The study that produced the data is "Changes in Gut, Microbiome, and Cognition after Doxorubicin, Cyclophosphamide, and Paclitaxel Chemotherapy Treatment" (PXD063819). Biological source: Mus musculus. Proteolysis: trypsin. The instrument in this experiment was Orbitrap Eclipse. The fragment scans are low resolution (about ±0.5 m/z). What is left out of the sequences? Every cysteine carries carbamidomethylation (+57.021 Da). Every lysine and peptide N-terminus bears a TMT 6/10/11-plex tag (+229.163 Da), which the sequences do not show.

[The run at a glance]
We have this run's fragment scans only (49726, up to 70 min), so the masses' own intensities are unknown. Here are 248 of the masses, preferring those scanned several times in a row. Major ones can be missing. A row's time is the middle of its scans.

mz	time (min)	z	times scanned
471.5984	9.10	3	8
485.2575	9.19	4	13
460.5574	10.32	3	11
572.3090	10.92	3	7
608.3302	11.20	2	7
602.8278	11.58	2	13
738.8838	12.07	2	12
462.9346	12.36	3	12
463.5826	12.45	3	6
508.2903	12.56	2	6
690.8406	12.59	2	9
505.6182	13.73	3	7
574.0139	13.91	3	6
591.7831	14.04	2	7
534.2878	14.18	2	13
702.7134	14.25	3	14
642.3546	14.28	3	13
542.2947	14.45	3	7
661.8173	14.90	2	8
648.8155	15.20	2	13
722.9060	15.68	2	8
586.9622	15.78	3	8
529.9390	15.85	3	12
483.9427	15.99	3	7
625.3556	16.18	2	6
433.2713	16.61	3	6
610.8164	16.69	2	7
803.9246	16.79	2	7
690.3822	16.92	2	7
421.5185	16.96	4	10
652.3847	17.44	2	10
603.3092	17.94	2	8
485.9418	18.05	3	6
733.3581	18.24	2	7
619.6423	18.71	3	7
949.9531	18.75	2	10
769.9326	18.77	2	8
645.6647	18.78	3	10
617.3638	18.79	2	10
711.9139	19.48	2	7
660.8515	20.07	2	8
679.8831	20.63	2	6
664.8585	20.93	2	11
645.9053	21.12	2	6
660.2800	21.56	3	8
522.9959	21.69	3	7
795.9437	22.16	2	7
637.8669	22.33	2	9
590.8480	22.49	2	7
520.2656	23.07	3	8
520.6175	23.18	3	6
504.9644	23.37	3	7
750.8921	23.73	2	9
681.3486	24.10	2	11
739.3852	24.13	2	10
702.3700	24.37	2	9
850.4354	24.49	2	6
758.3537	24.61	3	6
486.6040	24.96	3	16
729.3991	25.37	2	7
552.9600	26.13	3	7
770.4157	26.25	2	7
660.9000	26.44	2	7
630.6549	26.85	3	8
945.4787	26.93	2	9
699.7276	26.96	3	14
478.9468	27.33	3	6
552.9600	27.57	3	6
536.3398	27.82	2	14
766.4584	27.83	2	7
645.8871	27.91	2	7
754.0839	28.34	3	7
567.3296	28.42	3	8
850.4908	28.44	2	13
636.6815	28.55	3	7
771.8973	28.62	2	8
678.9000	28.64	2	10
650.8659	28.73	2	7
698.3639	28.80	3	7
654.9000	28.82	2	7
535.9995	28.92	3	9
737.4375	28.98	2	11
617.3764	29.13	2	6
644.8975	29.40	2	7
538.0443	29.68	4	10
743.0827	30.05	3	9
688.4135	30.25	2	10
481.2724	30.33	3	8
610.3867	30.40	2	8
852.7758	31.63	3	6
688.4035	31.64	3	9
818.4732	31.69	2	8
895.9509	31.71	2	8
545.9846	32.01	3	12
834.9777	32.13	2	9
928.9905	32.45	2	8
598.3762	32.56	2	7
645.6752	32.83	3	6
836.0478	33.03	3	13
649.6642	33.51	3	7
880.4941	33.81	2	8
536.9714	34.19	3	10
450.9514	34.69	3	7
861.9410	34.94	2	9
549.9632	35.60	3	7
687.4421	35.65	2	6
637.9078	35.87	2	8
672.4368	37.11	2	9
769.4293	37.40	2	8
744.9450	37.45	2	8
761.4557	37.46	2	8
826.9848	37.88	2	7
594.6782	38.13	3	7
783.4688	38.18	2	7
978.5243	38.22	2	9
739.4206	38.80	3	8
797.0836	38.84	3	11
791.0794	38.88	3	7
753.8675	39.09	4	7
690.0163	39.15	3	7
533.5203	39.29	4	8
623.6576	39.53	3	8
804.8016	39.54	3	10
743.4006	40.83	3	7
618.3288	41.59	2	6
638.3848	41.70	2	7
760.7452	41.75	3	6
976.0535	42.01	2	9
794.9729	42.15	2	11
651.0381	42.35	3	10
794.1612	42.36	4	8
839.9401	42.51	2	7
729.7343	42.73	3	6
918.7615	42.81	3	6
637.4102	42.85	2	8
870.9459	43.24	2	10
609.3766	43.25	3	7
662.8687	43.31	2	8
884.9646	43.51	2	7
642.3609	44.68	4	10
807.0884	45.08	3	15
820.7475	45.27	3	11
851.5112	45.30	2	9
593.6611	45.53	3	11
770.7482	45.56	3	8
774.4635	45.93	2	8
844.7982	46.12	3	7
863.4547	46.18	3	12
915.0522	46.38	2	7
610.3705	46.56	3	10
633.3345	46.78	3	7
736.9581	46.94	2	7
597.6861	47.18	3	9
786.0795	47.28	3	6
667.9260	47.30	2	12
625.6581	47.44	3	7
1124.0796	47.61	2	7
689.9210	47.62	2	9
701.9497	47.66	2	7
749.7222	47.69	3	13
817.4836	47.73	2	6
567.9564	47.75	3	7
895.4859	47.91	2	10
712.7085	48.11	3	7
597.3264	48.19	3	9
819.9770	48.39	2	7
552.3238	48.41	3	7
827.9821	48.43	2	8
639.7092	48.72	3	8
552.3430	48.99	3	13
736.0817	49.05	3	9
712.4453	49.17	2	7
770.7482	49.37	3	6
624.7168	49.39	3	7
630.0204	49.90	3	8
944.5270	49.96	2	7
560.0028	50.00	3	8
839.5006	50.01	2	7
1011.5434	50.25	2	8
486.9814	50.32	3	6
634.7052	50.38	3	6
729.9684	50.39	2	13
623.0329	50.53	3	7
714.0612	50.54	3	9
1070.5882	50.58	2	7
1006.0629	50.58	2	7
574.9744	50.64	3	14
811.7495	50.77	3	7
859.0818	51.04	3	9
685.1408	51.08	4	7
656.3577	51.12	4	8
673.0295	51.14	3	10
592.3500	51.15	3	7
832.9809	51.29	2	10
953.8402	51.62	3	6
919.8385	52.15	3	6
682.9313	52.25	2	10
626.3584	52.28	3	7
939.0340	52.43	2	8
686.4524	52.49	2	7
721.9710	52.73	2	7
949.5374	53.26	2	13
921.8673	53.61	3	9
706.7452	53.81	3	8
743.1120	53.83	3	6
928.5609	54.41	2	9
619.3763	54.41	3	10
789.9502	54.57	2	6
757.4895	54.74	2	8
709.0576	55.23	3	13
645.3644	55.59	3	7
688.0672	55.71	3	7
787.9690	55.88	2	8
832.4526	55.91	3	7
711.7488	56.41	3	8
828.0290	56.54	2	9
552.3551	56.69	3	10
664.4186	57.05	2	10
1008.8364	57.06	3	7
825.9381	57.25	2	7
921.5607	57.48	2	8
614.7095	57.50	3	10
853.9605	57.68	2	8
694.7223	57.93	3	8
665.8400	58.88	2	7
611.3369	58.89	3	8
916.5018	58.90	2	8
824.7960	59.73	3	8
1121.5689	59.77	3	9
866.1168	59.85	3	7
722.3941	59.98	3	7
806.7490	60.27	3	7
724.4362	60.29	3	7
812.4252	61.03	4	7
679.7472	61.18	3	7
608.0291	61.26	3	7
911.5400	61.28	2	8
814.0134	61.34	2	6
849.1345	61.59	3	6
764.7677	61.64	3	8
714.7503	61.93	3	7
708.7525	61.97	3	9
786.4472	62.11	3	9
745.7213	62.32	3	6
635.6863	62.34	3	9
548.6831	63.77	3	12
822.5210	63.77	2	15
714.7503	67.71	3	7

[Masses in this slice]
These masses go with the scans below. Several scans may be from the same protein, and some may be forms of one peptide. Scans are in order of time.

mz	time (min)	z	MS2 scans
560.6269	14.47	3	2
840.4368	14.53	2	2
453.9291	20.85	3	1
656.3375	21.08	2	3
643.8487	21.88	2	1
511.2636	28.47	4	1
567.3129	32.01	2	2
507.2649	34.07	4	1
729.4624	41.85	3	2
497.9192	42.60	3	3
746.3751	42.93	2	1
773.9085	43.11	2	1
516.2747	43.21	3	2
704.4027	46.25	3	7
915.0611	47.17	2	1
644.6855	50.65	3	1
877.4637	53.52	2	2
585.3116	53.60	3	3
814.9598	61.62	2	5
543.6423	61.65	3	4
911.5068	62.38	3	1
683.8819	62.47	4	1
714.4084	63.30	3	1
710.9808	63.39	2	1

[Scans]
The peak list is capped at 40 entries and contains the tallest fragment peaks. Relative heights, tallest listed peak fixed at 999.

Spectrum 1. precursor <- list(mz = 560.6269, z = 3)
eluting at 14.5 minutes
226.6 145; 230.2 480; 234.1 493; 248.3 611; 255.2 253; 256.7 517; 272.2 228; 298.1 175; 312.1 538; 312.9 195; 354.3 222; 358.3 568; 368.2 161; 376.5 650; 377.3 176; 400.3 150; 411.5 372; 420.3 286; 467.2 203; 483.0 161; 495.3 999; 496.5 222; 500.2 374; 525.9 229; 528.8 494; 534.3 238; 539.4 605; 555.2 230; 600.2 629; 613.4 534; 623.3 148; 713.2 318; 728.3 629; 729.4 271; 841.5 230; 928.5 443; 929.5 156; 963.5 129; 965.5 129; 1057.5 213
Labelled peaks: 272.2 [y2 +PR], 500.2 [y4 +NN], 613.4 [y5 +I], 728.3 [y6 +D], 841.5 [y7 +L], 928.5 [y8 +S], 1057.5 [y9 +E], 358.3 [b1 +Q], 495.3 [b2 +H], 248.3 [b2²⁺], 623.3 [b3 +Q], 312.1 [b3²⁺], 420.3 [b5²⁺ +ES], 534.3 [b7²⁺ +LD], 255.2 [y2-NH3], 368.2 [y3-H2O], 496.5 [b2+i], 729.4 [y6+i], 929.5 [y8+i]
Match: QHQESLDINNPR
Posterior probability: 99%

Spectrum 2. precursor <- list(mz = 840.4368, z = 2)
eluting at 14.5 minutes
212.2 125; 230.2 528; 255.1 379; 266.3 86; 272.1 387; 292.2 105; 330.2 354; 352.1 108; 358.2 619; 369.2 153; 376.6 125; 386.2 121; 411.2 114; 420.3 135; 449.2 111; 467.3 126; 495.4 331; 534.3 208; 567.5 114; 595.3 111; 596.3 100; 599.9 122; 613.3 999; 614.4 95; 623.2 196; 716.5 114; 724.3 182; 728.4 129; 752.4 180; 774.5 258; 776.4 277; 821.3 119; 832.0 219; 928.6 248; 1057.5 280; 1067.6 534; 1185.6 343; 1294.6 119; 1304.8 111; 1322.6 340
Same neutral mass as scan 1, at another charge and at about the same time. The peaks in common include scan 1's b1, b2, b7²⁺, y2, y5, y6, y8 and y9.
Labelled peaks: 272.1 [y2 +PR], 386.2 [y3 +N], 613.3 [y5 +IN], 728.4 [y6 +D], 928.6 [y8 +SL], 1057.5 [y9 +E], 1185.6 [y10 +Q], 1322.6 [y11 +H], 358.2 [b1 +Q], 495.4 [b2 +H], 752.4 [b4 +QE], 1067.6 [b7 +SLD], 534.3 [b7²⁺], 1294.6 [b9 +IN], 255.1 [y2-NH3], 369.2 [y3-NH3], 821.3 [b5-H2O], 330.2 [a1], 467.3 [a2], 724.3 [a4], 595.3 [a3 or y5-H2O], 614.4 [y5+i]
Match: QHQESLDINNPR
Posterior probability: 99%

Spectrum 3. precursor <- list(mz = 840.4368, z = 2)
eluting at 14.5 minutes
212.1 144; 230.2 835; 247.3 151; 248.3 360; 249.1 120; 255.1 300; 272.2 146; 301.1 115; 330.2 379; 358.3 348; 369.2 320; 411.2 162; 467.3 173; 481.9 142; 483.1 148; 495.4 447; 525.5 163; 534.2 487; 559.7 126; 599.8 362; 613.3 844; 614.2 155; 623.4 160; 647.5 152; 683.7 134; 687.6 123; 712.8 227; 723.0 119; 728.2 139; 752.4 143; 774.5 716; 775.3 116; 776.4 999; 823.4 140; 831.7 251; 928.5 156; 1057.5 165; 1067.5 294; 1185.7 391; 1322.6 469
Same precursor as scan 2 and at about the same time. Shared peaks include that scan's b4, b7, y2, y5, y8, y9, y10 and y11.
Labelled peaks: 272.2 [y2 +PR], 613.3 [y5 +INN], 928.5 [y8 +SLD], 1057.5 [y9 +E], 1185.7 [y10 +Q], 1322.6 [y11 +H], 358.3 [b1 +Q], 495.4 [b2 +H], 623.4 [b3 +Q], 752.4 [b4 +E], 1067.5 [b7 +SLD], 369.2 [y3-NH3], 823.4 [y7-H2O], 330.2 [a1], 467.3 [a2], 831.7 [parent-H2O²⁺], 614.2 [y5+i]
Match: QHQESLDINNPR
Posterior probability: 99%

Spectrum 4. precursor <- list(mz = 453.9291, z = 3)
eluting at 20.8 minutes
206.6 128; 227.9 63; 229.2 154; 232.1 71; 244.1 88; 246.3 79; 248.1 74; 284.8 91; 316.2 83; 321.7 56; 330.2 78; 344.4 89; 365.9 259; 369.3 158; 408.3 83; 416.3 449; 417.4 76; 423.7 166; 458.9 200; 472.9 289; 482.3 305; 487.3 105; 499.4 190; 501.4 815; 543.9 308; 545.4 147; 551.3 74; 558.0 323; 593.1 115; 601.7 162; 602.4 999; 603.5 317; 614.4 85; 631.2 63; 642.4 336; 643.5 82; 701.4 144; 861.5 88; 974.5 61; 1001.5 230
Labelled peaks: 246.3 [y2 +AR], 416.3 [y4 +GL], 545.4 [y5 +E], 602.4 [y6 +G], 701.4 [y7 +V], 861.5 [y8 +C], 974.5 [y9 +I], 499.4 [b2 +RI], 330.2 [b3²⁺ +C], 408.3 [b5²⁺ +VG], 472.9 [b6²⁺ +E], 1001.5 [b7 +G], 501.4 [b7²⁺], 558.0 [b8²⁺ +L], 229.2 [y2-NH3], 482.3 [b2-NH3], 642.4 [b3-NH3], 417.4 [y4+i], 603.5 [y6+i], 643.5 [b3-NH3+i]
Match: RICVGEGLAR
Posterior probability: 99%

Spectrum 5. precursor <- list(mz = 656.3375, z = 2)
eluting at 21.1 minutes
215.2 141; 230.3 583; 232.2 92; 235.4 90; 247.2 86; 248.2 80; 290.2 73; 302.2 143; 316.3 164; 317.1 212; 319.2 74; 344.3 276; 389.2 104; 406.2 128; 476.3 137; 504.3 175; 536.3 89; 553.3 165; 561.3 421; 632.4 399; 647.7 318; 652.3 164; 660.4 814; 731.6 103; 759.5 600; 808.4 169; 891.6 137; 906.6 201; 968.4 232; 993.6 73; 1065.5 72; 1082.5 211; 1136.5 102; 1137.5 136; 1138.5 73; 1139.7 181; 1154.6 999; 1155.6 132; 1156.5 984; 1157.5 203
Labelled peaks: 232.2 [y2 +GR], 319.2 [y3 +S], 406.2 [y4 +S], 553.3 [y5 +F], 652.3 [y6 +V], 808.4 [y8 +GV], 968.4 [y9 +C], 344.3 [b1 +N], 504.3 [b2 +C], 561.3 [b3 +G], 660.4 [b4 +V], 759.5 [b5 +V], 906.6 [b6 +F], 993.6 [b7 +S], 1137.5 [b9 +SG], 215.2 [y2-NH3], 302.2 [y3-NH3], 389.2 [y4-NH3], 536.3 [y5-NH3], 316.3 [a1], 476.3 [a2], 632.4 [a4], 647.7 [parent-H2O²⁺], 1138.5 [b9+i]
Match: NCGVVFSSGR
Posterior probability: 99%

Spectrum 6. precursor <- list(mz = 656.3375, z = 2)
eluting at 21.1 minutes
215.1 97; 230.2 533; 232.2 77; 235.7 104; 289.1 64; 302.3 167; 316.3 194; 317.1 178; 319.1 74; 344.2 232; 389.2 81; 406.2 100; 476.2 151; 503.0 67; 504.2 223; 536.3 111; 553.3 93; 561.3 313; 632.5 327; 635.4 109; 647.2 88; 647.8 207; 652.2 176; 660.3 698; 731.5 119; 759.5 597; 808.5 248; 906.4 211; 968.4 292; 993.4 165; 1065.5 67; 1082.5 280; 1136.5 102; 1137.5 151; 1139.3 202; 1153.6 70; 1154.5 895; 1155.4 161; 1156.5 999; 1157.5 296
The same precursor as scan 5 and at about the same time. Shared peaks include scan 5's b9, y2, y3, y4, y5, y6, y8 and y9.
Labelled peaks: 232.2 [y2 +GR], 319.1 [y3 +S], 406.2 [y4 +S], 553.3 [y5 +F], 652.2 [y6 +V], 808.5 [y8 +GV], 968.4 [y9 +C], 344.2 [b1 +N], 504.2 [b2 +C], 561.3 [b3 +G], 660.3 [b4 +V], 759.5 [b5 +V], 906.4 [b6 +F], 993.4 [b7 +S], 1137.5 [b9 +SG], 215.1 [y2-NH3], 389.2 [y4-NH3], 536.3 [y5-NH3], 635.4 [y6-NH3], 316.3 [a1], 476.2 [a2], 647.2 [parent-H2O²⁺]
Match: NCGVVFSSGR
Posterior probability: 99%

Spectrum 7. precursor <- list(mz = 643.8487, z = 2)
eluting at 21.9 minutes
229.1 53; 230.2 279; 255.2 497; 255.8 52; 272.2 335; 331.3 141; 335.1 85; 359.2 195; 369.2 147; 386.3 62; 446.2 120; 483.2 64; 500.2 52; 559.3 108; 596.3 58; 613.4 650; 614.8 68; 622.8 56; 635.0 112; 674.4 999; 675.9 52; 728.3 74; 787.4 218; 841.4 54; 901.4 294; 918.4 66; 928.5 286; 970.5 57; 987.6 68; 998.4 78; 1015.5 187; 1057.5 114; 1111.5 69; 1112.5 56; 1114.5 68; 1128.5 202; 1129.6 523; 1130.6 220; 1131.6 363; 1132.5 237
Against scan 1, this peptide measures about 393.18 Da lighter. Recurring here: scan 1's y2, y4, y5, y6, y7 and y8.
Labelled peaks: 272.2 [y2 +PR], 386.3 [y3 +N], 500.2 [y4 +N], 613.4 [y5 +I], 728.3 [y6 +D], 841.4 [y7 +L], 928.5 [y8 +S], 359.2 [b1 +E], 446.2 [b2 +S], 559.3 [b3 +L], 674.4 [b4 +D], 787.4 [b5 +I], 901.4 [b6 +N], 1015.5 [b7 +N], 1112.5 [b8 +P], 255.2 [y2-NH3], 369.2 [y3-NH3], 483.2 [y4-NH3], 596.3 [y5-NH3], 998.4 [b7-NH3], 331.3 [a1], 987.6 [a7], 635.0 [parent-H2O²⁺]
Match: ESLDINNPR
Posterior probability: 99%

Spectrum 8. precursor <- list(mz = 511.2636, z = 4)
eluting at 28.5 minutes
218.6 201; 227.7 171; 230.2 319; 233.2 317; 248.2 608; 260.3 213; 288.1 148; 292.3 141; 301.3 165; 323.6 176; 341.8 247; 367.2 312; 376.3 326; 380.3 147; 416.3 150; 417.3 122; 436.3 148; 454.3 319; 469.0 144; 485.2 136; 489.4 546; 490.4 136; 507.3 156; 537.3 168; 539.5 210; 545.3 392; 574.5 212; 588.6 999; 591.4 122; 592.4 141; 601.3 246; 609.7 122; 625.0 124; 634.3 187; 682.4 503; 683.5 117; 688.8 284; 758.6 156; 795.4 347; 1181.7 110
Labelled peaks: 416.3 [y3 +IQR], 545.3 [y4 +E], 682.4 [y5 +H], 341.8 [y5²⁺], 795.4 [y6 +L], 1181.7 [y10], 591.4 [y10²⁺], 367.2 [b1 +H], 454.3 [b2 +S], 227.7 [b2²⁺], 601.3 [b3 +M[+15.9949]], 301.3 [b3²⁺], 539.5 [b7²⁺], 436.3 [b2-H2O], 683.5 [y5+i]
Match: HSM[+15.9949]PYTDAVLHEIQR
Posterior probability: 99%

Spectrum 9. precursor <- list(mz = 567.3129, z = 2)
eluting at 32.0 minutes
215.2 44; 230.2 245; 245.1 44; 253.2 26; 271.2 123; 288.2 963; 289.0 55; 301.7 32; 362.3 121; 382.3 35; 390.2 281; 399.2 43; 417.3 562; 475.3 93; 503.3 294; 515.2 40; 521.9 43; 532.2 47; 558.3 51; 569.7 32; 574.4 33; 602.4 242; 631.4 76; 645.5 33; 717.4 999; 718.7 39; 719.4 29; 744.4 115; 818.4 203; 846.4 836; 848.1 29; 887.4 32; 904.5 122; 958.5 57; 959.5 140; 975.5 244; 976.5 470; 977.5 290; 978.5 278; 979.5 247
Labelled peaks: 288.2 [y2 +LR], 417.3 [y3 +E], 532.2 [y4 +D], 631.4 [y5 +V], 744.4 [y6 +L], 390.2 [b1 +C], 503.3 [b2 +L], 602.4 [b3 +V], 717.4 [b4 +D], 846.4 [b5 +E], 959.5 [b6 +L], 271.2 [y2-NH3], 399.2 [y3-H2O], 515.2 [y4-NH3], 362.3 [a1], 475.3 [a2], 574.4 [a3], 818.4 [a5], 558.3 [parent-H2O²⁺]
Match: CLVDELR
Posterior probability: 99%

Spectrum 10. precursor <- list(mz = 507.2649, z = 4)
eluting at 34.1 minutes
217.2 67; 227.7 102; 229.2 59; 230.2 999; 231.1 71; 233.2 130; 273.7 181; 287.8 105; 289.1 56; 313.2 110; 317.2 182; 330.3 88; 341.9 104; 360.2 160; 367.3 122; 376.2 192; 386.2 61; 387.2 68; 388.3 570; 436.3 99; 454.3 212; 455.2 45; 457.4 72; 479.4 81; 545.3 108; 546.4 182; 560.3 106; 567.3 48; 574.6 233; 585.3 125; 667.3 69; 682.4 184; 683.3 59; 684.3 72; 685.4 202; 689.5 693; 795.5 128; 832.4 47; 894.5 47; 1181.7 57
Relative to scan 8, this peptide measures about 15.99 Da lighter. The peaks in common include that scan's b1, b2, b2²⁺, y4, y6 and y10. Moved by the same mass: scan 8's b3 to 585.3.
Labelled peaks: 545.3 [y4], 795.5 [y6 +LH], 894.5 [y7 +V], 1181.7 [y10 +TDA], 367.3 [b1 +H], 454.3 [b2 +S], 227.7 [b2²⁺], 585.3 [b3 +M], 436.3 [b2-H2O], 341.9 [b4²⁺ or y5²⁺], 682.4 [y5 or b4], 455.2 [b2+i]
Match: HSMPYTDAVLHEIQR
Posterior probability: 99%

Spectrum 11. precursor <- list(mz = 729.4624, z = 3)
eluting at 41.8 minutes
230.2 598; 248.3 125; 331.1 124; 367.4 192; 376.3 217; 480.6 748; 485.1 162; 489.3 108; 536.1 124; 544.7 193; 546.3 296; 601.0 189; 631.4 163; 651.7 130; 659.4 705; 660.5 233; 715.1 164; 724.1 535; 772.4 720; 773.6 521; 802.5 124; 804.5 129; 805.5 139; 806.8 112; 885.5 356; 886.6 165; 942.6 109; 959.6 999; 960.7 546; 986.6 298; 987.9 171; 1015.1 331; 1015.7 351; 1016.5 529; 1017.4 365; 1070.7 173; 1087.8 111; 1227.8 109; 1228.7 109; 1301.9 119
Labelled peaks: 376.3 [y1 +K], 367.4 [y2²⁺ +K], 959.6 [y4 +PE], 480.6 [y4²⁺], 1087.8 [y5 +Q], 544.7 [y5²⁺], 601.0 [y6²⁺ +L], 1301.9 [y7 +T], 651.7 [y7²⁺], 331.1 [b1 +T], 489.3 [b3 +GT], 546.3 [b4 +G], 659.4 [b5 +L], 772.4 [b6 +L], 885.5 [b7 +L], 986.6 [b8 +T], 1227.8 [b10 +LQ], 942.6 [y4-NH3], 1070.7 [y5-NH3], 631.4 [a5], 660.5 [b5+i], 886.6 [b7+i], 960.7 [y4+i]
Match: TGTGLLLTLQPEKK
Posterior probability: 99%

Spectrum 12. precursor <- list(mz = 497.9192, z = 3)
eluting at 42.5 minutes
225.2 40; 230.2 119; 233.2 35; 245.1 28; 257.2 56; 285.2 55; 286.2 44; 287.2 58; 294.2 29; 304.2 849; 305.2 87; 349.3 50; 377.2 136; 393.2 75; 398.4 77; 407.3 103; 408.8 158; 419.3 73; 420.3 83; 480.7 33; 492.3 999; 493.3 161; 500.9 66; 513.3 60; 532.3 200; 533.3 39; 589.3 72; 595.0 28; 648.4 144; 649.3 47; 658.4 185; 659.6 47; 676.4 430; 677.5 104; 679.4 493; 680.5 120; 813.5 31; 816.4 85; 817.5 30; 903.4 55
Labelled peaks: 304.2 [y2 +ER], 419.3 [y3 +D], 532.3 [y4 +L], 679.4 [y5 +F], 816.4 [y6 +H], 408.8 [y6²⁺], 903.4 [y7 +S], 500.9 [y8²⁺ +P], 377.2 [b1 +F], 492.3 [b2 +D], 589.3 [b3 +P], 676.4 [b4 +S], 813.5 [b5 +H], 407.3 [b5²⁺], 480.7 [b6²⁺ +F], 595.0 [b8²⁺ +LD], 287.2 [y2-NH3], 658.4 [b4-H2O], 398.4 [b5-H2O²⁺], 349.3 [a1], 648.4 [a4], 493.3 [b2+i], 533.3 [y4+i], 677.5 [b4+i], 680.5 [y5+i], 817.5 [y6+i]
Match: FDPSHFLDER
Posterior probability: 99%

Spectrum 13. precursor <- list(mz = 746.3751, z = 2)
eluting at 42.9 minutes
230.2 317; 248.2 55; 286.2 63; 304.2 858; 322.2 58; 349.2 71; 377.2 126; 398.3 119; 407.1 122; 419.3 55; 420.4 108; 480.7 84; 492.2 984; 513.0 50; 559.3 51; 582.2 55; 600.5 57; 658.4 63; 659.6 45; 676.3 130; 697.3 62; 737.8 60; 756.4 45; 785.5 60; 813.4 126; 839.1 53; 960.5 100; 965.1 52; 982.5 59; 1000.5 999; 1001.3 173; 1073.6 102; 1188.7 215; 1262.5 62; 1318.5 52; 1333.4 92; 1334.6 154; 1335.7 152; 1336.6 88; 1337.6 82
Same neutral mass as scan 12, at another charge and at about the same time. Shared peaks include that scan's b1, b2, b4, b5, b5²⁺, b6²⁺, y2 and y3.
Labelled peaks: 304.2 [y2 +ER], 419.3 [y3 +D], 1000.5 [y8], 377.2 [b1 +F], 492.2 [b2 +D], 676.3 [b4 +PS], 813.4 [b5 +H], 407.1 [b5²⁺], 960.5 [b6 +F], 480.7 [b6²⁺], 1073.6 [b7 +L], 1188.7 [b8 +D], 286.2 [y2-H2O], 982.5 [y8-H2O], 658.4 [b4-H2O], 398.3 [b5-H2O²⁺], 349.2 [a1], 785.5 [a5], 1001.3 [y8+i]
Match: FDPSHFLDER
Posterior probability: 99%

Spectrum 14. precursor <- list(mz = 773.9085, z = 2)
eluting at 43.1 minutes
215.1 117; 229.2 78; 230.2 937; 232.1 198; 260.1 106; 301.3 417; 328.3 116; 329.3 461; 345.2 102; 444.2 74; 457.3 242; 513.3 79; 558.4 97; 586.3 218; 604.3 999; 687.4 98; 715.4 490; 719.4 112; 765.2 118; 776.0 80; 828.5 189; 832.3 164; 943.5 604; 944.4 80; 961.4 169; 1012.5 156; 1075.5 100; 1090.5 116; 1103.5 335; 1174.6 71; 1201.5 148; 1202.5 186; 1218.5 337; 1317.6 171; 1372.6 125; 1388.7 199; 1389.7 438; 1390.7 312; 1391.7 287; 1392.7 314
Labelled peaks: 232.1 [y2 +GR], 345.2 [y3 +I], 444.2 [y4 +V], 604.3 [y5 +C], 719.4 [y6 +D], 832.3 [y7 +I], 961.4 [y8 +E], 1090.5 [y9 +E], 1218.5 [y10 +Q], 329.3 [b1 +V], 457.3 [b2 +Q], 586.3 [b3 +E], 715.4 [b4 +E], 828.5 [b5 +I], 943.5 [b6 +D], 1103.5 [b7 +C], 1202.5 [b8 +V], 1372.6 [b10 +IG], 215.1 [y2-NH3], 1201.5 [y10-NH3], 301.3 [a1], 558.4 [a3], 687.4 [a4], 1075.5 [a7], 1174.6 [a8], 765.2 [parent-H2O²⁺]
Match: VQEEIDCVIGR
Posterior probability: 99%

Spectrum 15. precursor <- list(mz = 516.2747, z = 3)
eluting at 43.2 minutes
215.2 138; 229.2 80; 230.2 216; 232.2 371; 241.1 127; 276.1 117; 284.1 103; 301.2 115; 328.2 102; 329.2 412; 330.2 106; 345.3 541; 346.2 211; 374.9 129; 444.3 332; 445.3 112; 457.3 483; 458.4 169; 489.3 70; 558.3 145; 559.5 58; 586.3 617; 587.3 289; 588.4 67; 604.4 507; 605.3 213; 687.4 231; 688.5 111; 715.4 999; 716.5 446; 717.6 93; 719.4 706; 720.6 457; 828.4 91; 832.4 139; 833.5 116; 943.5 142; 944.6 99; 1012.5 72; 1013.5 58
The same neutral mass as scan 14, in a different charge state and at about the same time. The peaks in common include that scan's b5, b6, y2, y3, y4, y5, y6 and y7.
Labelled peaks: 232.2 [y2 +GR], 345.3 [y3 +I], 444.3 [y4 +V], 604.4 [y5 +C], 719.4 [y6 +D], 832.4 [y7 +I], 329.2 [b1 +V], 457.3 [b2 +Q], 229.2 [b2²⁺], 586.3 [b3 +E], 715.4 [b4 +E], 828.4 [b5 +I], 943.5 [b6 +D], 215.2 [y2-NH3], 328.2 [y3-NH3], 301.2 [a1], 558.3 [a3], 445.3 [y4+i], 458.4 [b2+i], 587.3 [b3+i], 605.3 [y5+i], 716.5 [b4+i], 944.6 [b6+i]
Match: VQEEIDCVIGR
Posterior probability: 99%

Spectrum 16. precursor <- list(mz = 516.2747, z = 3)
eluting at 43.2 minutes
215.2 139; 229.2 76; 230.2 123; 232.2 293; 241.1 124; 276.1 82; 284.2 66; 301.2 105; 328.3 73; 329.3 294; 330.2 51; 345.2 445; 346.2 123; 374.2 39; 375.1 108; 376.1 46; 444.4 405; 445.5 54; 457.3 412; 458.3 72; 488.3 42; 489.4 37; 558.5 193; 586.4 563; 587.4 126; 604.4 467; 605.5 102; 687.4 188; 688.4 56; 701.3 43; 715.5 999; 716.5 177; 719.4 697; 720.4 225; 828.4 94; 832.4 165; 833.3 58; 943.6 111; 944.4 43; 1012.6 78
Same precursor as scan 15 and at about the same time. The peaks in common include scan 15's b5, b6, y2, y3, y4, y5, y6 and y7.
Labelled peaks: 232.2 [y2 +GR], 345.2 [y3 +I], 444.4 [y4 +V], 604.4 [y5 +C], 719.4 [y6 +D], 832.4 [y7 +I], 329.3 [b1 +V], 457.3 [b2 +Q], 229.2 [b2²⁺], 586.4 [b3 +E], 715.5 [b4 +E], 828.4 [b5 +I], 943.6 [b6 +D], 215.2 [y2-NH3], 328.3 [y3-NH3], 701.3 [y6-H2O], 301.2 [a1], 445.5 [y4+i], 458.3 [b2+i], 587.4 [b3+i], 605.5 [y5+i], 716.5 [b4+i], 720.4 [y6+i], 833.3 [y7+i], 944.4 [b6+i]
Match: VQEEIDCVIGR
Posterior probability: 99%

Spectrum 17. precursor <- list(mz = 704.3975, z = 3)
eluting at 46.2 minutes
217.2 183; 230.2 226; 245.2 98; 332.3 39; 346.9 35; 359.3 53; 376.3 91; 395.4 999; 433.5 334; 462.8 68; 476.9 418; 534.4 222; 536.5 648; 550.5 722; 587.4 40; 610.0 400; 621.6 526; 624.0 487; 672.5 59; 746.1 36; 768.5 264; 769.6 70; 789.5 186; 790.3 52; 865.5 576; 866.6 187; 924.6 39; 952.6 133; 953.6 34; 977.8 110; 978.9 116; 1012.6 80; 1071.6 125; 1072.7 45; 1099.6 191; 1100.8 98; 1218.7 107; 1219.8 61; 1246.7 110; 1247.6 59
Labelled peaks: 376.3 [y1 +K], 217.2 [y2²⁺ +G], 534.4 [y3 +T], 768.5 [y5 +FS], 865.5 [y6 +P], 1012.6 [y7 +F], 587.4 [b1 +K], 395.4 [b3²⁺ +SD], 952.6 [b4 +Y], 476.9 [b4²⁺], 1099.6 [b5 +F], 550.5 [b5²⁺], 1246.7 [b6 +F], 624.0 [b6²⁺], 672.5 [b7²⁺ +P], 746.1 [b8²⁺ +F], 359.3 [y1-NH3], 924.6 [a4], 1071.6 [a5], 1218.7 [a6], 433.5 [y6²⁺ or y2], 789.5 [b3 or b9²⁺], 769.6 [y5+i], 866.6 [y6+i], 953.6 [b4+i], 1100.8 [b5+i], 1247.6 [b6+i]
Match: KSDYFFPFSTGK
Posterior probability: 99%

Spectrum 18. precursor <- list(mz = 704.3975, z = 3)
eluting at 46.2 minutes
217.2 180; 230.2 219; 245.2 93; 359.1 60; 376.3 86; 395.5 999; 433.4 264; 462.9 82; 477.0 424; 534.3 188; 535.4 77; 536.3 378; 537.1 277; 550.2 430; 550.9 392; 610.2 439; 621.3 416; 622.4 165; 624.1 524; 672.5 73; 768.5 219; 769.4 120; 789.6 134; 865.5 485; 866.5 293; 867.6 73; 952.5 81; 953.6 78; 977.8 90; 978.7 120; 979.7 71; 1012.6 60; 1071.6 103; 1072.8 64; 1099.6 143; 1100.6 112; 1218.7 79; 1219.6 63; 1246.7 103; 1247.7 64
The same precursor as scan 17 and at about the same time. The peaks in common include that scan's b6²⁺, b7²⁺, y1, y2²⁺, y3, y5, y6 and y7.
Labelled peaks: 376.3 [y1 +K], 217.2 [y2²⁺ +G], 534.3 [y3 +T], 621.3 [y4 +S], 768.5 [y5 +F], 865.5 [y6 +P], 1012.6 [y7 +F], 395.5 [b3²⁺ +KSD], 952.5 [b4 +Y], 477.0 [b4²⁺], 1099.6 [b5 +F], 550.2 [b5²⁺], 1246.7 [b6 +F], 624.1 [b6²⁺], 672.5 [b7²⁺ +P], 1071.6 [a5], 1218.7 [a6], 433.4 [y6²⁺ or y2], 789.6 [b3 or b9²⁺], 535.4 [y3+i], 622.4 [y4+i], 769.4 [y5+i], 866.5 [y6+i], 1100.6 [b5+i], 1247.7 [b6+i]
Match: KSDYFFPFSTGK
Posterior probability: 99%

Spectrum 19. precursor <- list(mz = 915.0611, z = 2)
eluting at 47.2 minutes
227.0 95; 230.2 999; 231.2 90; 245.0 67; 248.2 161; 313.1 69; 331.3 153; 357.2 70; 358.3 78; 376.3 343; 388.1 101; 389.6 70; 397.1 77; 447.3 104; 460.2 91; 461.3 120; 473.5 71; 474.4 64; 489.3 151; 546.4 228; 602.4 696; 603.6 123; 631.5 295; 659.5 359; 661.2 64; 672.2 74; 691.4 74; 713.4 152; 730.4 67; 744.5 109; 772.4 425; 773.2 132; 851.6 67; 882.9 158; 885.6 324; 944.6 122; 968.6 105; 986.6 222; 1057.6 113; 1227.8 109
Compared with scan 11, this peptide measures about 357.26 Da lighter. Shared peaks include that scan's b3, b4, b5, b6, b7, b8, b10 and y1. Moved by the same mass: scan 11's y4 to 602.4 (y3 here), y5 to 730.4 (y4 here), y7 to 944.6 (y6 here).
Labelled peaks: 376.3 [y1 +K], 602.4 [y3 +PE], 730.4 [y4 +Q], 944.6 [y6 +TL], 1057.6 [y7 +L], 331.3 [b1 +T], 489.3 [b3 +GT], 546.4 [b4 +G], 659.5 [b5 +L], 772.4 [b6 +L], 885.6 [b7 +L], 986.6 [b8 +T], 1227.8 [b10 +LQ], 358.3 [y1-H2O], 713.4 [y4-NH3], 968.6 [b8-H2O], 461.3 [a3], 631.5 [a5], 744.5 [a6], 773.2 [b6+i]
Match: TGTGLLLTLQPEK
Posterior probability: 99%

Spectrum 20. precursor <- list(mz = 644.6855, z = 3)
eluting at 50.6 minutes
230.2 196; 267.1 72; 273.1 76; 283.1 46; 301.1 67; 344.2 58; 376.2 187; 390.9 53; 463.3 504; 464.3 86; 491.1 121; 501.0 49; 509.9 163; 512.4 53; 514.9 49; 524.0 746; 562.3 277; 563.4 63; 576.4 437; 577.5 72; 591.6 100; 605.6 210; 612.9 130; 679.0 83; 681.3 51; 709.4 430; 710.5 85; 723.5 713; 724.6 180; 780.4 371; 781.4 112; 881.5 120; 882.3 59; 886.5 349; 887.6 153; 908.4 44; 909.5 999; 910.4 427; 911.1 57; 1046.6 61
Labelled peaks: 376.2 [y1 +K], 463.3 [y2 +S], 576.4 [y3 +L], 723.5 [y4 +F], 886.5 [y5 +Y], 512.4 [y6²⁺ +H], 344.2 [b1 +N], 491.1 [b2 +F], 562.3 [b3 +A], 709.4 [b4 +F], 780.4 [b5 +A], 909.5 [b6 +E], 1046.6 [b7 +H], 524.0 [b7²⁺], 605.6 [b8²⁺ +Y], 679.0 [b9²⁺ +F], 514.9 [b7-H2O²⁺], 681.3 [a4], 881.5 [a6], 464.3 [y2+i], 563.4 [b3+i], 577.5 [y3+i], 710.5 [b4+i], 724.6 [y4+i], 781.4 [b5+i], 887.6 [y5+i], 910.4 [b6+i]
Match: NFAFAEHYFLSK
Posterior probability: 99%

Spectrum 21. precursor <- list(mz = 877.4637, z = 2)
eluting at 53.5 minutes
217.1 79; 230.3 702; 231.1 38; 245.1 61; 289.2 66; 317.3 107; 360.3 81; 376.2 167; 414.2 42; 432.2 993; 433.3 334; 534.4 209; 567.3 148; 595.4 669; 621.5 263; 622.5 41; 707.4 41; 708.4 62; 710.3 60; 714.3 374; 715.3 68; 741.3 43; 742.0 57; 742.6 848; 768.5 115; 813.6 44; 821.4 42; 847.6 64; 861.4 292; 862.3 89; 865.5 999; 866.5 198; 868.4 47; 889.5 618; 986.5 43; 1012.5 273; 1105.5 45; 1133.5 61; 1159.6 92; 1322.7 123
Relative to scan 17, this peptide measures about 357.26 Da lighter. Recurring here: that scan's y1, y3, y5, y6 and y7. Moved by the same mass: scan 17's b4 to 595.4 (b3 here), b5 to 742.6 (b4 here), b6 to 889.5 (b5 here).
Labelled peaks: 376.2 [y1 +K], 534.4 [y3 +TG], 621.5 [y4 +S], 768.5 [y5 +F], 865.5 [y6 +P], 1012.5 [y7 +F], 1159.6 [y8 +F], 1322.7 [y9 +Y], 317.3 [b1 +S], 432.2 [b2 +D], 595.4 [b3 +Y], 742.6 [b4 +F], 889.5 [b5 +F], 986.5 [b6 +P], 1133.5 [b7 +F], 847.6 [y6-H2O], 710.3 [y10-H2O²⁺], 414.2 [b2-H2O], 289.2 [a1], 567.3 [a3], 714.3 [a4], 861.4 [a5], 1105.5 [a7], 868.4 [parent-H2O²⁺], 622.5 [y4+i], 866.5 [y6+i]
Match: SDYFFPFSTGK
Posterior probability: 99%

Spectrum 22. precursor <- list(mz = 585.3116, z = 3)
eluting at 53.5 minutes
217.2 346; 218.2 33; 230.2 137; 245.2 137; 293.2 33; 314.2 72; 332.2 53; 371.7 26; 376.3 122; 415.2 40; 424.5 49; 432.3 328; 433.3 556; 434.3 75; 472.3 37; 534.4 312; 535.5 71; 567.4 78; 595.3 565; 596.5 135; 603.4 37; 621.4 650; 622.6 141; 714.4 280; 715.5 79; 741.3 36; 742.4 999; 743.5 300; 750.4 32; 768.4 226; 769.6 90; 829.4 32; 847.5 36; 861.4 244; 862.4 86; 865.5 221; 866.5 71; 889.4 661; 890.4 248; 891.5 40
Same neutral mass as scan 21, at another charge and at about the same time. Recurring here: that scan's b3, b4, b5, y1, y3, y4, y5 and y6.
Labelled peaks: 376.3 [y1 +K], 433.3 [y2 +G], 217.2 [y2²⁺], 534.4 [y3 +T], 621.4 [y4 +S], 768.4 [y5 +F], 865.5 [y6 +P], 432.3 [b2 +SD], 595.3 [b3 +Y], 742.4 [b4 +F], 889.4 [b5 +F], 603.4 [y4-H2O], 847.5 [y6-H2O], 714.4 [a4], 861.4 [a5], 434.3 [y2+i], 535.5 [y3+i], 596.5 [b3+i], 622.6 [y4+i], 743.5 [b4+i], 769.6 [y5+i], 866.5 [y6+i], 890.4 [b5+i]
Match: SDYFFPFSTGK
Posterior probability: 99%

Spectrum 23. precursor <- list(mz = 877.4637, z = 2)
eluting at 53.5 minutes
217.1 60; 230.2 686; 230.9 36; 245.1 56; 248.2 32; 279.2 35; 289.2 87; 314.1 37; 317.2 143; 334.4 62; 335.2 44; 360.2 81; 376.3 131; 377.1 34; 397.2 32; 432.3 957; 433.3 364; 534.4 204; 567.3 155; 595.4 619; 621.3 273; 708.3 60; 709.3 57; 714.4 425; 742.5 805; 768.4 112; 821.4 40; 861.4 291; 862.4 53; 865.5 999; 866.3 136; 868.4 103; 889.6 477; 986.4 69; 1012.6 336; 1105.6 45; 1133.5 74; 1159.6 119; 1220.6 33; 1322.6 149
The same precursor as scan 21 and at about the same time. Shared peaks include that scan's y1, y3, y4, y5, y6, y7, y8 and y9.
Labelled peaks: 376.3 [y1 +K], 534.4 [y3 +TG], 621.3 [y4 +S], 768.4 [y5 +F], 865.5 [y6 +P], 1012.6 [y7 +F], 1159.6 [y8 +F], 1322.6 [y9 +Y], 317.2 [b1 +S], 432.3 [b2 +D], 595.4 [b3 +Y], 742.5 [b4 +F], 889.6 [b5 +F], 986.4 [b6 +P], 1133.5 [b7 +F], 1220.6 [b8 +S], 289.2 [a1], 567.3 [a3], 714.4 [a4], 861.4 [a5], 1105.6 [a7], 868.4 [parent-H2O²⁺], 377.1 [y1+i], 866.3 [y6+i]
Match: SDYFFPFSTGK
Posterior probability: 99%

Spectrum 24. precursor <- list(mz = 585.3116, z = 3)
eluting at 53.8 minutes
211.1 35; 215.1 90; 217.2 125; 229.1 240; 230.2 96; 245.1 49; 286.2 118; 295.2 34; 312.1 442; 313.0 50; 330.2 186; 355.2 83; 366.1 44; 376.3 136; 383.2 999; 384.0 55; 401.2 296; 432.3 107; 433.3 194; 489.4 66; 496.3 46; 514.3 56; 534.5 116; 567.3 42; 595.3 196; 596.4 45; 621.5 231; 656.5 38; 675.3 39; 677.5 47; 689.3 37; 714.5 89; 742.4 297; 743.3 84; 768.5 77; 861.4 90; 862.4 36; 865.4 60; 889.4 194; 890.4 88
The same precursor as scan 22 and at about the same time. The peaks in common include that scan's b4, b5, y1, y2, y3, y4, y5 and y6.
Labelled peaks: 376.3 [y1 +K], 433.3 [y2 +G], 534.5 [y3 +T], 621.5 [y4 +S], 768.5 [y5 +F], 865.4 [y6 +P], 432.3 [b2 +SD], 595.3 [b3 +Y], 742.4 [b4 +F], 889.4 [b5 +F], 596.4 [b3+i], 743.3 [b4+i], 890.4 [b5+i]
Match: SDYFFPFSTGK
Posterior probability: 99%

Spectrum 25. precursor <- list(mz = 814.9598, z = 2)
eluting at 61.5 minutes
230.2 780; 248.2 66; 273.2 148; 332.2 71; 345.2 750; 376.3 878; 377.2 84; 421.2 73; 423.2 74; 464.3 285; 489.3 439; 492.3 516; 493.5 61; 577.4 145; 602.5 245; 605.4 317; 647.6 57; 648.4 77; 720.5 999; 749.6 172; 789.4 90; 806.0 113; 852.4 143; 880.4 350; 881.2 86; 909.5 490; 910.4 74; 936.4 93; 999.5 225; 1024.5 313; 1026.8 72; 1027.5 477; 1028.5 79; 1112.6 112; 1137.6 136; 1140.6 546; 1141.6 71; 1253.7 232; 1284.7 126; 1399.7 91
Labelled peaks: 376.3 [y1 +K], 489.3 [y2 +I], 602.5 [y3 +L], 749.6 [y4 +F], 909.5 [y5 +C], 1024.5 [y6 +D], 1137.6 [y7 +I], 1284.7 [y8 +F], 345.2 [b1 +D], 492.3 [b2 +F], 605.4 [b3 +I], 720.5 [b4 +D], 880.4 [b5 +C], 1027.5 [b6 +F], 1140.6 [b7 +L], 1253.7 [b8 +I], 464.3 [a2], 577.4 [a3], 852.4 [a5], 999.5 [a6], 1112.6 [a7], 806.0 [parent-H2O²⁺], 377.2 [y1+i], 881.2 [b5+i], 910.4 [y5+i], 1028.5 [b6+i], 1141.6 [b7+i]
Match: DFIDCFLIK
Posterior probability: 99%

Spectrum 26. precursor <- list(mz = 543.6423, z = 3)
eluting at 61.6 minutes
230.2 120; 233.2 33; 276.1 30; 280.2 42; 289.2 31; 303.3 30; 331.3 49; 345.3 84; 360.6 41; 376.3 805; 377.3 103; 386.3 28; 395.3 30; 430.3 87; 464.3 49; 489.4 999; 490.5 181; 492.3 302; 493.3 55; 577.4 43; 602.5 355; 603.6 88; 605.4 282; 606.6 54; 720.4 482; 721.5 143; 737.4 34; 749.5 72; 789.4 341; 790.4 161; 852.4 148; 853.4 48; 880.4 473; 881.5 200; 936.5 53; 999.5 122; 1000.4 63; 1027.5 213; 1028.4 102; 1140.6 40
Same neutral mass as scan 25, at another charge and at about the same time. Recurring here: scan 25's b4, b5, b6, b7, y1, y2, y3 and y4.
Labelled peaks: 376.3 [y1 +K], 489.4 [y2 +I], 602.5 [y3 +L], 749.5 [y4 +F], 345.3 [b1 +D], 492.3 [b2 +F], 605.4 [b3 +I], 720.4 [b4 +D], 360.6 [b4²⁺], 880.4 [b5 +C], 1027.5 [b6 +F], 1140.6 [b7 +L], 464.3 [a2], 577.4 [a3], 852.4 [a5], 999.5 [a6], 377.3 [y1+i], 490.5 [y2+i], 493.3 [b2+i], 603.6 [y3+i], 606.6 [b3+i], 721.5 [b4+i], 881.5 [b5+i], 1028.4 [b6+i]
Match: DFIDCFLIK
Posterior probability: 99%

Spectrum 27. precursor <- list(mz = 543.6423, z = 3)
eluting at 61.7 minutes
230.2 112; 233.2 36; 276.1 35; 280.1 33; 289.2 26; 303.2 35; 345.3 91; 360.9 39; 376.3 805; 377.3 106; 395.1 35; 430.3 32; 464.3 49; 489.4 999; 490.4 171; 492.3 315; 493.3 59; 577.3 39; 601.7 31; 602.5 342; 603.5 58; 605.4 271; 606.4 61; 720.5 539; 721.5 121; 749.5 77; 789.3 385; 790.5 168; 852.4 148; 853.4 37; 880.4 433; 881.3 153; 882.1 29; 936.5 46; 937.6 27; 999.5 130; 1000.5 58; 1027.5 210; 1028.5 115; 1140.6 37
The same precursor as scan 26 and at about the same time. Recurring here: that scan's b4²⁺, b5, b6, b7, y1, y2, y3 and y4.
Labelled peaks: 376.3 [y1 +K], 489.4 [y2 +I], 602.5 [y3 +L], 749.5 [y4 +F], 345.3 [b1 +D], 492.3 [b2 +F], 605.4 [b3 +I], 303.2 [b3²⁺], 720.5 [b4 +D], 360.9 [b4²⁺], 880.4 [b5 +C], 1027.5 [b6 +F], 1140.6 [b7 +L], 464.3 [a2], 577.3 [a3], 852.4 [a5], 999.5 [a6], 377.3 [y1+i], 490.4 [y2+i], 493.3 [b2+i], 603.5 [y3+i], 606.4 [b3+i], 721.5 [b4+i], 881.3 [b5+i], 1028.5 [b6+i]
Match: DFIDCFLIK
Posterior probability: 99%

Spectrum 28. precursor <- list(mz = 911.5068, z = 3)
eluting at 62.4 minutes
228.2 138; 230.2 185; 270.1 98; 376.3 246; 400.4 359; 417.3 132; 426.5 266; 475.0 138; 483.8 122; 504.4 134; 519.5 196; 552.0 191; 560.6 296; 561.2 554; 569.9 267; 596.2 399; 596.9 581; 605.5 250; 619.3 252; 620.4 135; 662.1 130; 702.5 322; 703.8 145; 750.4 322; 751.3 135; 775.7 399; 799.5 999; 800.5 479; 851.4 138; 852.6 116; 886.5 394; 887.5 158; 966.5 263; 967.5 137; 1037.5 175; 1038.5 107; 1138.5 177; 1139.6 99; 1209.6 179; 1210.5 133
Labelled peaks: 376.3 [y1 +K], 504.4 [y2 +Q], 702.5 [y4 +PT], 799.5 [y5 +P], 400.4 [y5²⁺], 886.5 [y6 +S], 619.3 [b5], 750.4 [b6 +M], 851.4 [b7 +T], 426.5 [b7²⁺], 966.5 [b8 +D], 483.8 [b8²⁺], 1037.5 [b9 +A], 519.5 [b9²⁺], 1138.5 [b10 +T], 569.9 [b10²⁺], 1209.6 [b11 +A], 662.1 [b12²⁺ +L], 775.7 [b14²⁺ +NI], 605.5 [b11²⁺ or y3], 620.4 [b5+i], 751.3 [b6+i], 800.5 [y5+i], 887.5 [y6+i], 967.5 [b8+i], 1038.5 [b9+i], 1139.6 [b10+i], 1210.5 [b11+i]
Match: GFGGAMTDATALNILALSPPTQK
Posterior probability: 99%

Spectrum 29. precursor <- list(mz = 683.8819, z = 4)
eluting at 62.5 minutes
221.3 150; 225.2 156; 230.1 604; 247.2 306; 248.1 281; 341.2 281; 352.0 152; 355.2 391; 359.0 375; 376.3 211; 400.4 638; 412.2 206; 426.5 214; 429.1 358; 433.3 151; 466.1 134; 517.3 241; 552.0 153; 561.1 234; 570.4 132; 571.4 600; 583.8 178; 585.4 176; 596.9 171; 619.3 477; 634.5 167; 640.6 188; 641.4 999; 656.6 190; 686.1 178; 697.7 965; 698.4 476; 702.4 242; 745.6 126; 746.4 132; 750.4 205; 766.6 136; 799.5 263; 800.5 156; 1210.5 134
Same neutral mass as scan 28, in a different charge state and at about the same time. Shared peaks include that scan's b5, b6, y1, y4, y5 and y5²⁺.
Labelled peaks: 376.3 [y1 +K], 702.4 [y4 +PTQ], 352.0 [y4²⁺], 799.5 [y5 +P], 400.4 [y5²⁺], 619.3 [b5], 750.4 [b6 +M], 766.6 [b14-H2O²⁺], 800.5 [y5+i]
Match: GFGGAMTDATALNILALSPPTQK
Posterior probability: 60%

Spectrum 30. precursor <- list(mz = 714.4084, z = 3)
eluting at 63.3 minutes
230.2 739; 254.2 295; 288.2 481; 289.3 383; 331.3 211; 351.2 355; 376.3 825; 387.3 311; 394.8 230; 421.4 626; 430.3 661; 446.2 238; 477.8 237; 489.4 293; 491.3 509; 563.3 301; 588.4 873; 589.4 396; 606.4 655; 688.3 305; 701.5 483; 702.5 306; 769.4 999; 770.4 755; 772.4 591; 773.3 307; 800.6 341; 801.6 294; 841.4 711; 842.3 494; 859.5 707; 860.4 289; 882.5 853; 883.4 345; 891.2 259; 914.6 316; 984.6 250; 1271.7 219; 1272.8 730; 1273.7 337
Labelled peaks: 376.3 [y1 +K], 491.3 [y2 +D], 606.4 [y3 +D], 769.4 [y4 +Y], 882.5 [y5 +L], 489.4 [b3 +GTT], 588.4 [b4 +V], 701.5 [b5 +I], 772.4 [b6 +A], 859.5 [b7 +S], 477.8 [b8-H2O²⁺], 589.4 [b4+i], 773.3 [b6+i], 860.4 [b7+i], 883.4 [y5+i]
Match: GTTVIASLTSVLYDDK
Posterior probability: 99%

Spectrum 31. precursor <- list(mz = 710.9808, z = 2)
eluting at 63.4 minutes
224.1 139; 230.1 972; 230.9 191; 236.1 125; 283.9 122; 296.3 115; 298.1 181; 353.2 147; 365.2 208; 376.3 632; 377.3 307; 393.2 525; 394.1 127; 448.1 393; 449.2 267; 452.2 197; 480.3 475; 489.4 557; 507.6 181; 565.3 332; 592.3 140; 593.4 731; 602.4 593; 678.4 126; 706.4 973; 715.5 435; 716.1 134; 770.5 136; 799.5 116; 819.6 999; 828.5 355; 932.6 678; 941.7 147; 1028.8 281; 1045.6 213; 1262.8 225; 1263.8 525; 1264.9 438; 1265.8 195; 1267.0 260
Labelled peaks: 376.3 [y1 +K], 489.4 [y2 +L], 602.4 [y3 +L], 715.5 [y4 +L], 828.5 [y5 +L], 941.7 [y6 +L], 1028.8 [y7 +S], 393.2 [b1 +Y], 480.3 [b2 +S], 593.4 [b3 +L], 706.4 [b4 +L], 819.6 [b5 +L], 932.6 [b6 +L], 1045.6 [b7 +L], 365.2 [a1], 452.2 [a2], 565.3 [a3], 678.4 [a4], 394.1 [b1+i]
Match: YSLLLLLK
Posterior probability: 99%

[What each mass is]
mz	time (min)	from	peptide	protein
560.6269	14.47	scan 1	QHQESLDINNPR	Cyp2c65
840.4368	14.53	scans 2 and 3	QHQESLDINNPR	Cyp2c65
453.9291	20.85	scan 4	RICVGEGLAR	Cyp2c65
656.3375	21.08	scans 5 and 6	NCGVVFSSGR	Cyp2c65
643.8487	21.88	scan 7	ESLDINNPR	Cyp2c65
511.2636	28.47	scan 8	HSM[+15.9949]PYTDAVLHEIQR	Cyp2c65
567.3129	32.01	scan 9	CLVDELR	Cyp2c65
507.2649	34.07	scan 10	HSMPYTDAVLHEIQR	Cyp2c65
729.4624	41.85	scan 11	TGTGLLLTLQPEKK	Gba1
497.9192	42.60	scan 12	FDPSHFLDER	Cyp2c65
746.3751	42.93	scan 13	FDPSHFLDER	Cyp2c65
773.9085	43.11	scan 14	VQEEIDCVIGR	Cyp2c65
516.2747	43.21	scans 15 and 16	VQEEIDCVIGR	Cyp2c65
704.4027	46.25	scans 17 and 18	KSDYFFPFSTGK	Cyp2c65
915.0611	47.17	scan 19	TGTGLLLTLQPEK	Gba1
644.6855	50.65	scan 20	NFAFAEHYFLSK	Cyp2c65
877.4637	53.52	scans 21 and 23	SDYFFPFSTGK	Cyp2c65
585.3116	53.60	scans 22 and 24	SDYFFPFSTGK	Cyp2c65
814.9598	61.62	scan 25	DFIDCFLIK	Cyp2c65
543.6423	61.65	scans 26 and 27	DFIDCFLIK	Cyp2c65
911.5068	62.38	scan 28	GFGGAMTDATALNILALSPPTQK	Gba1
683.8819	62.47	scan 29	GFGGAMTDATALNILALSPPTQK (uncertain)	Gba1, if the peptide is right
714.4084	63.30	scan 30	GTTVIASLTSVLYDDK	Cyp2c65
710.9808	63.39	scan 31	YSLLLLLK	Cyp2c65

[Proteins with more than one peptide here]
- Scans 1, 2, 3, 4, 5, 6, 7, 8, 9, 10, 12, 13, 14, 15, 16, 17, 18, 20, 21, 22, 23, 24, 25, 26, 27, 30 and 31: 14 peptides of unspecific monooxygenase (Cyp2c65, Q148B1). These scans cover residues 109-118, 151-157, 236-247, 250-270, 308-315, 323-333, 343-357, 384-399, 407-416 and 421-442 of its 490 residues.
- Scans 11, 19 and 28: 3 peptides of Lysosomal acid glucosylceramidase (Gba1, P17439). These scans cover residues 80-93 and 99-121 of its 515 residues. Scan 29 may belong here too.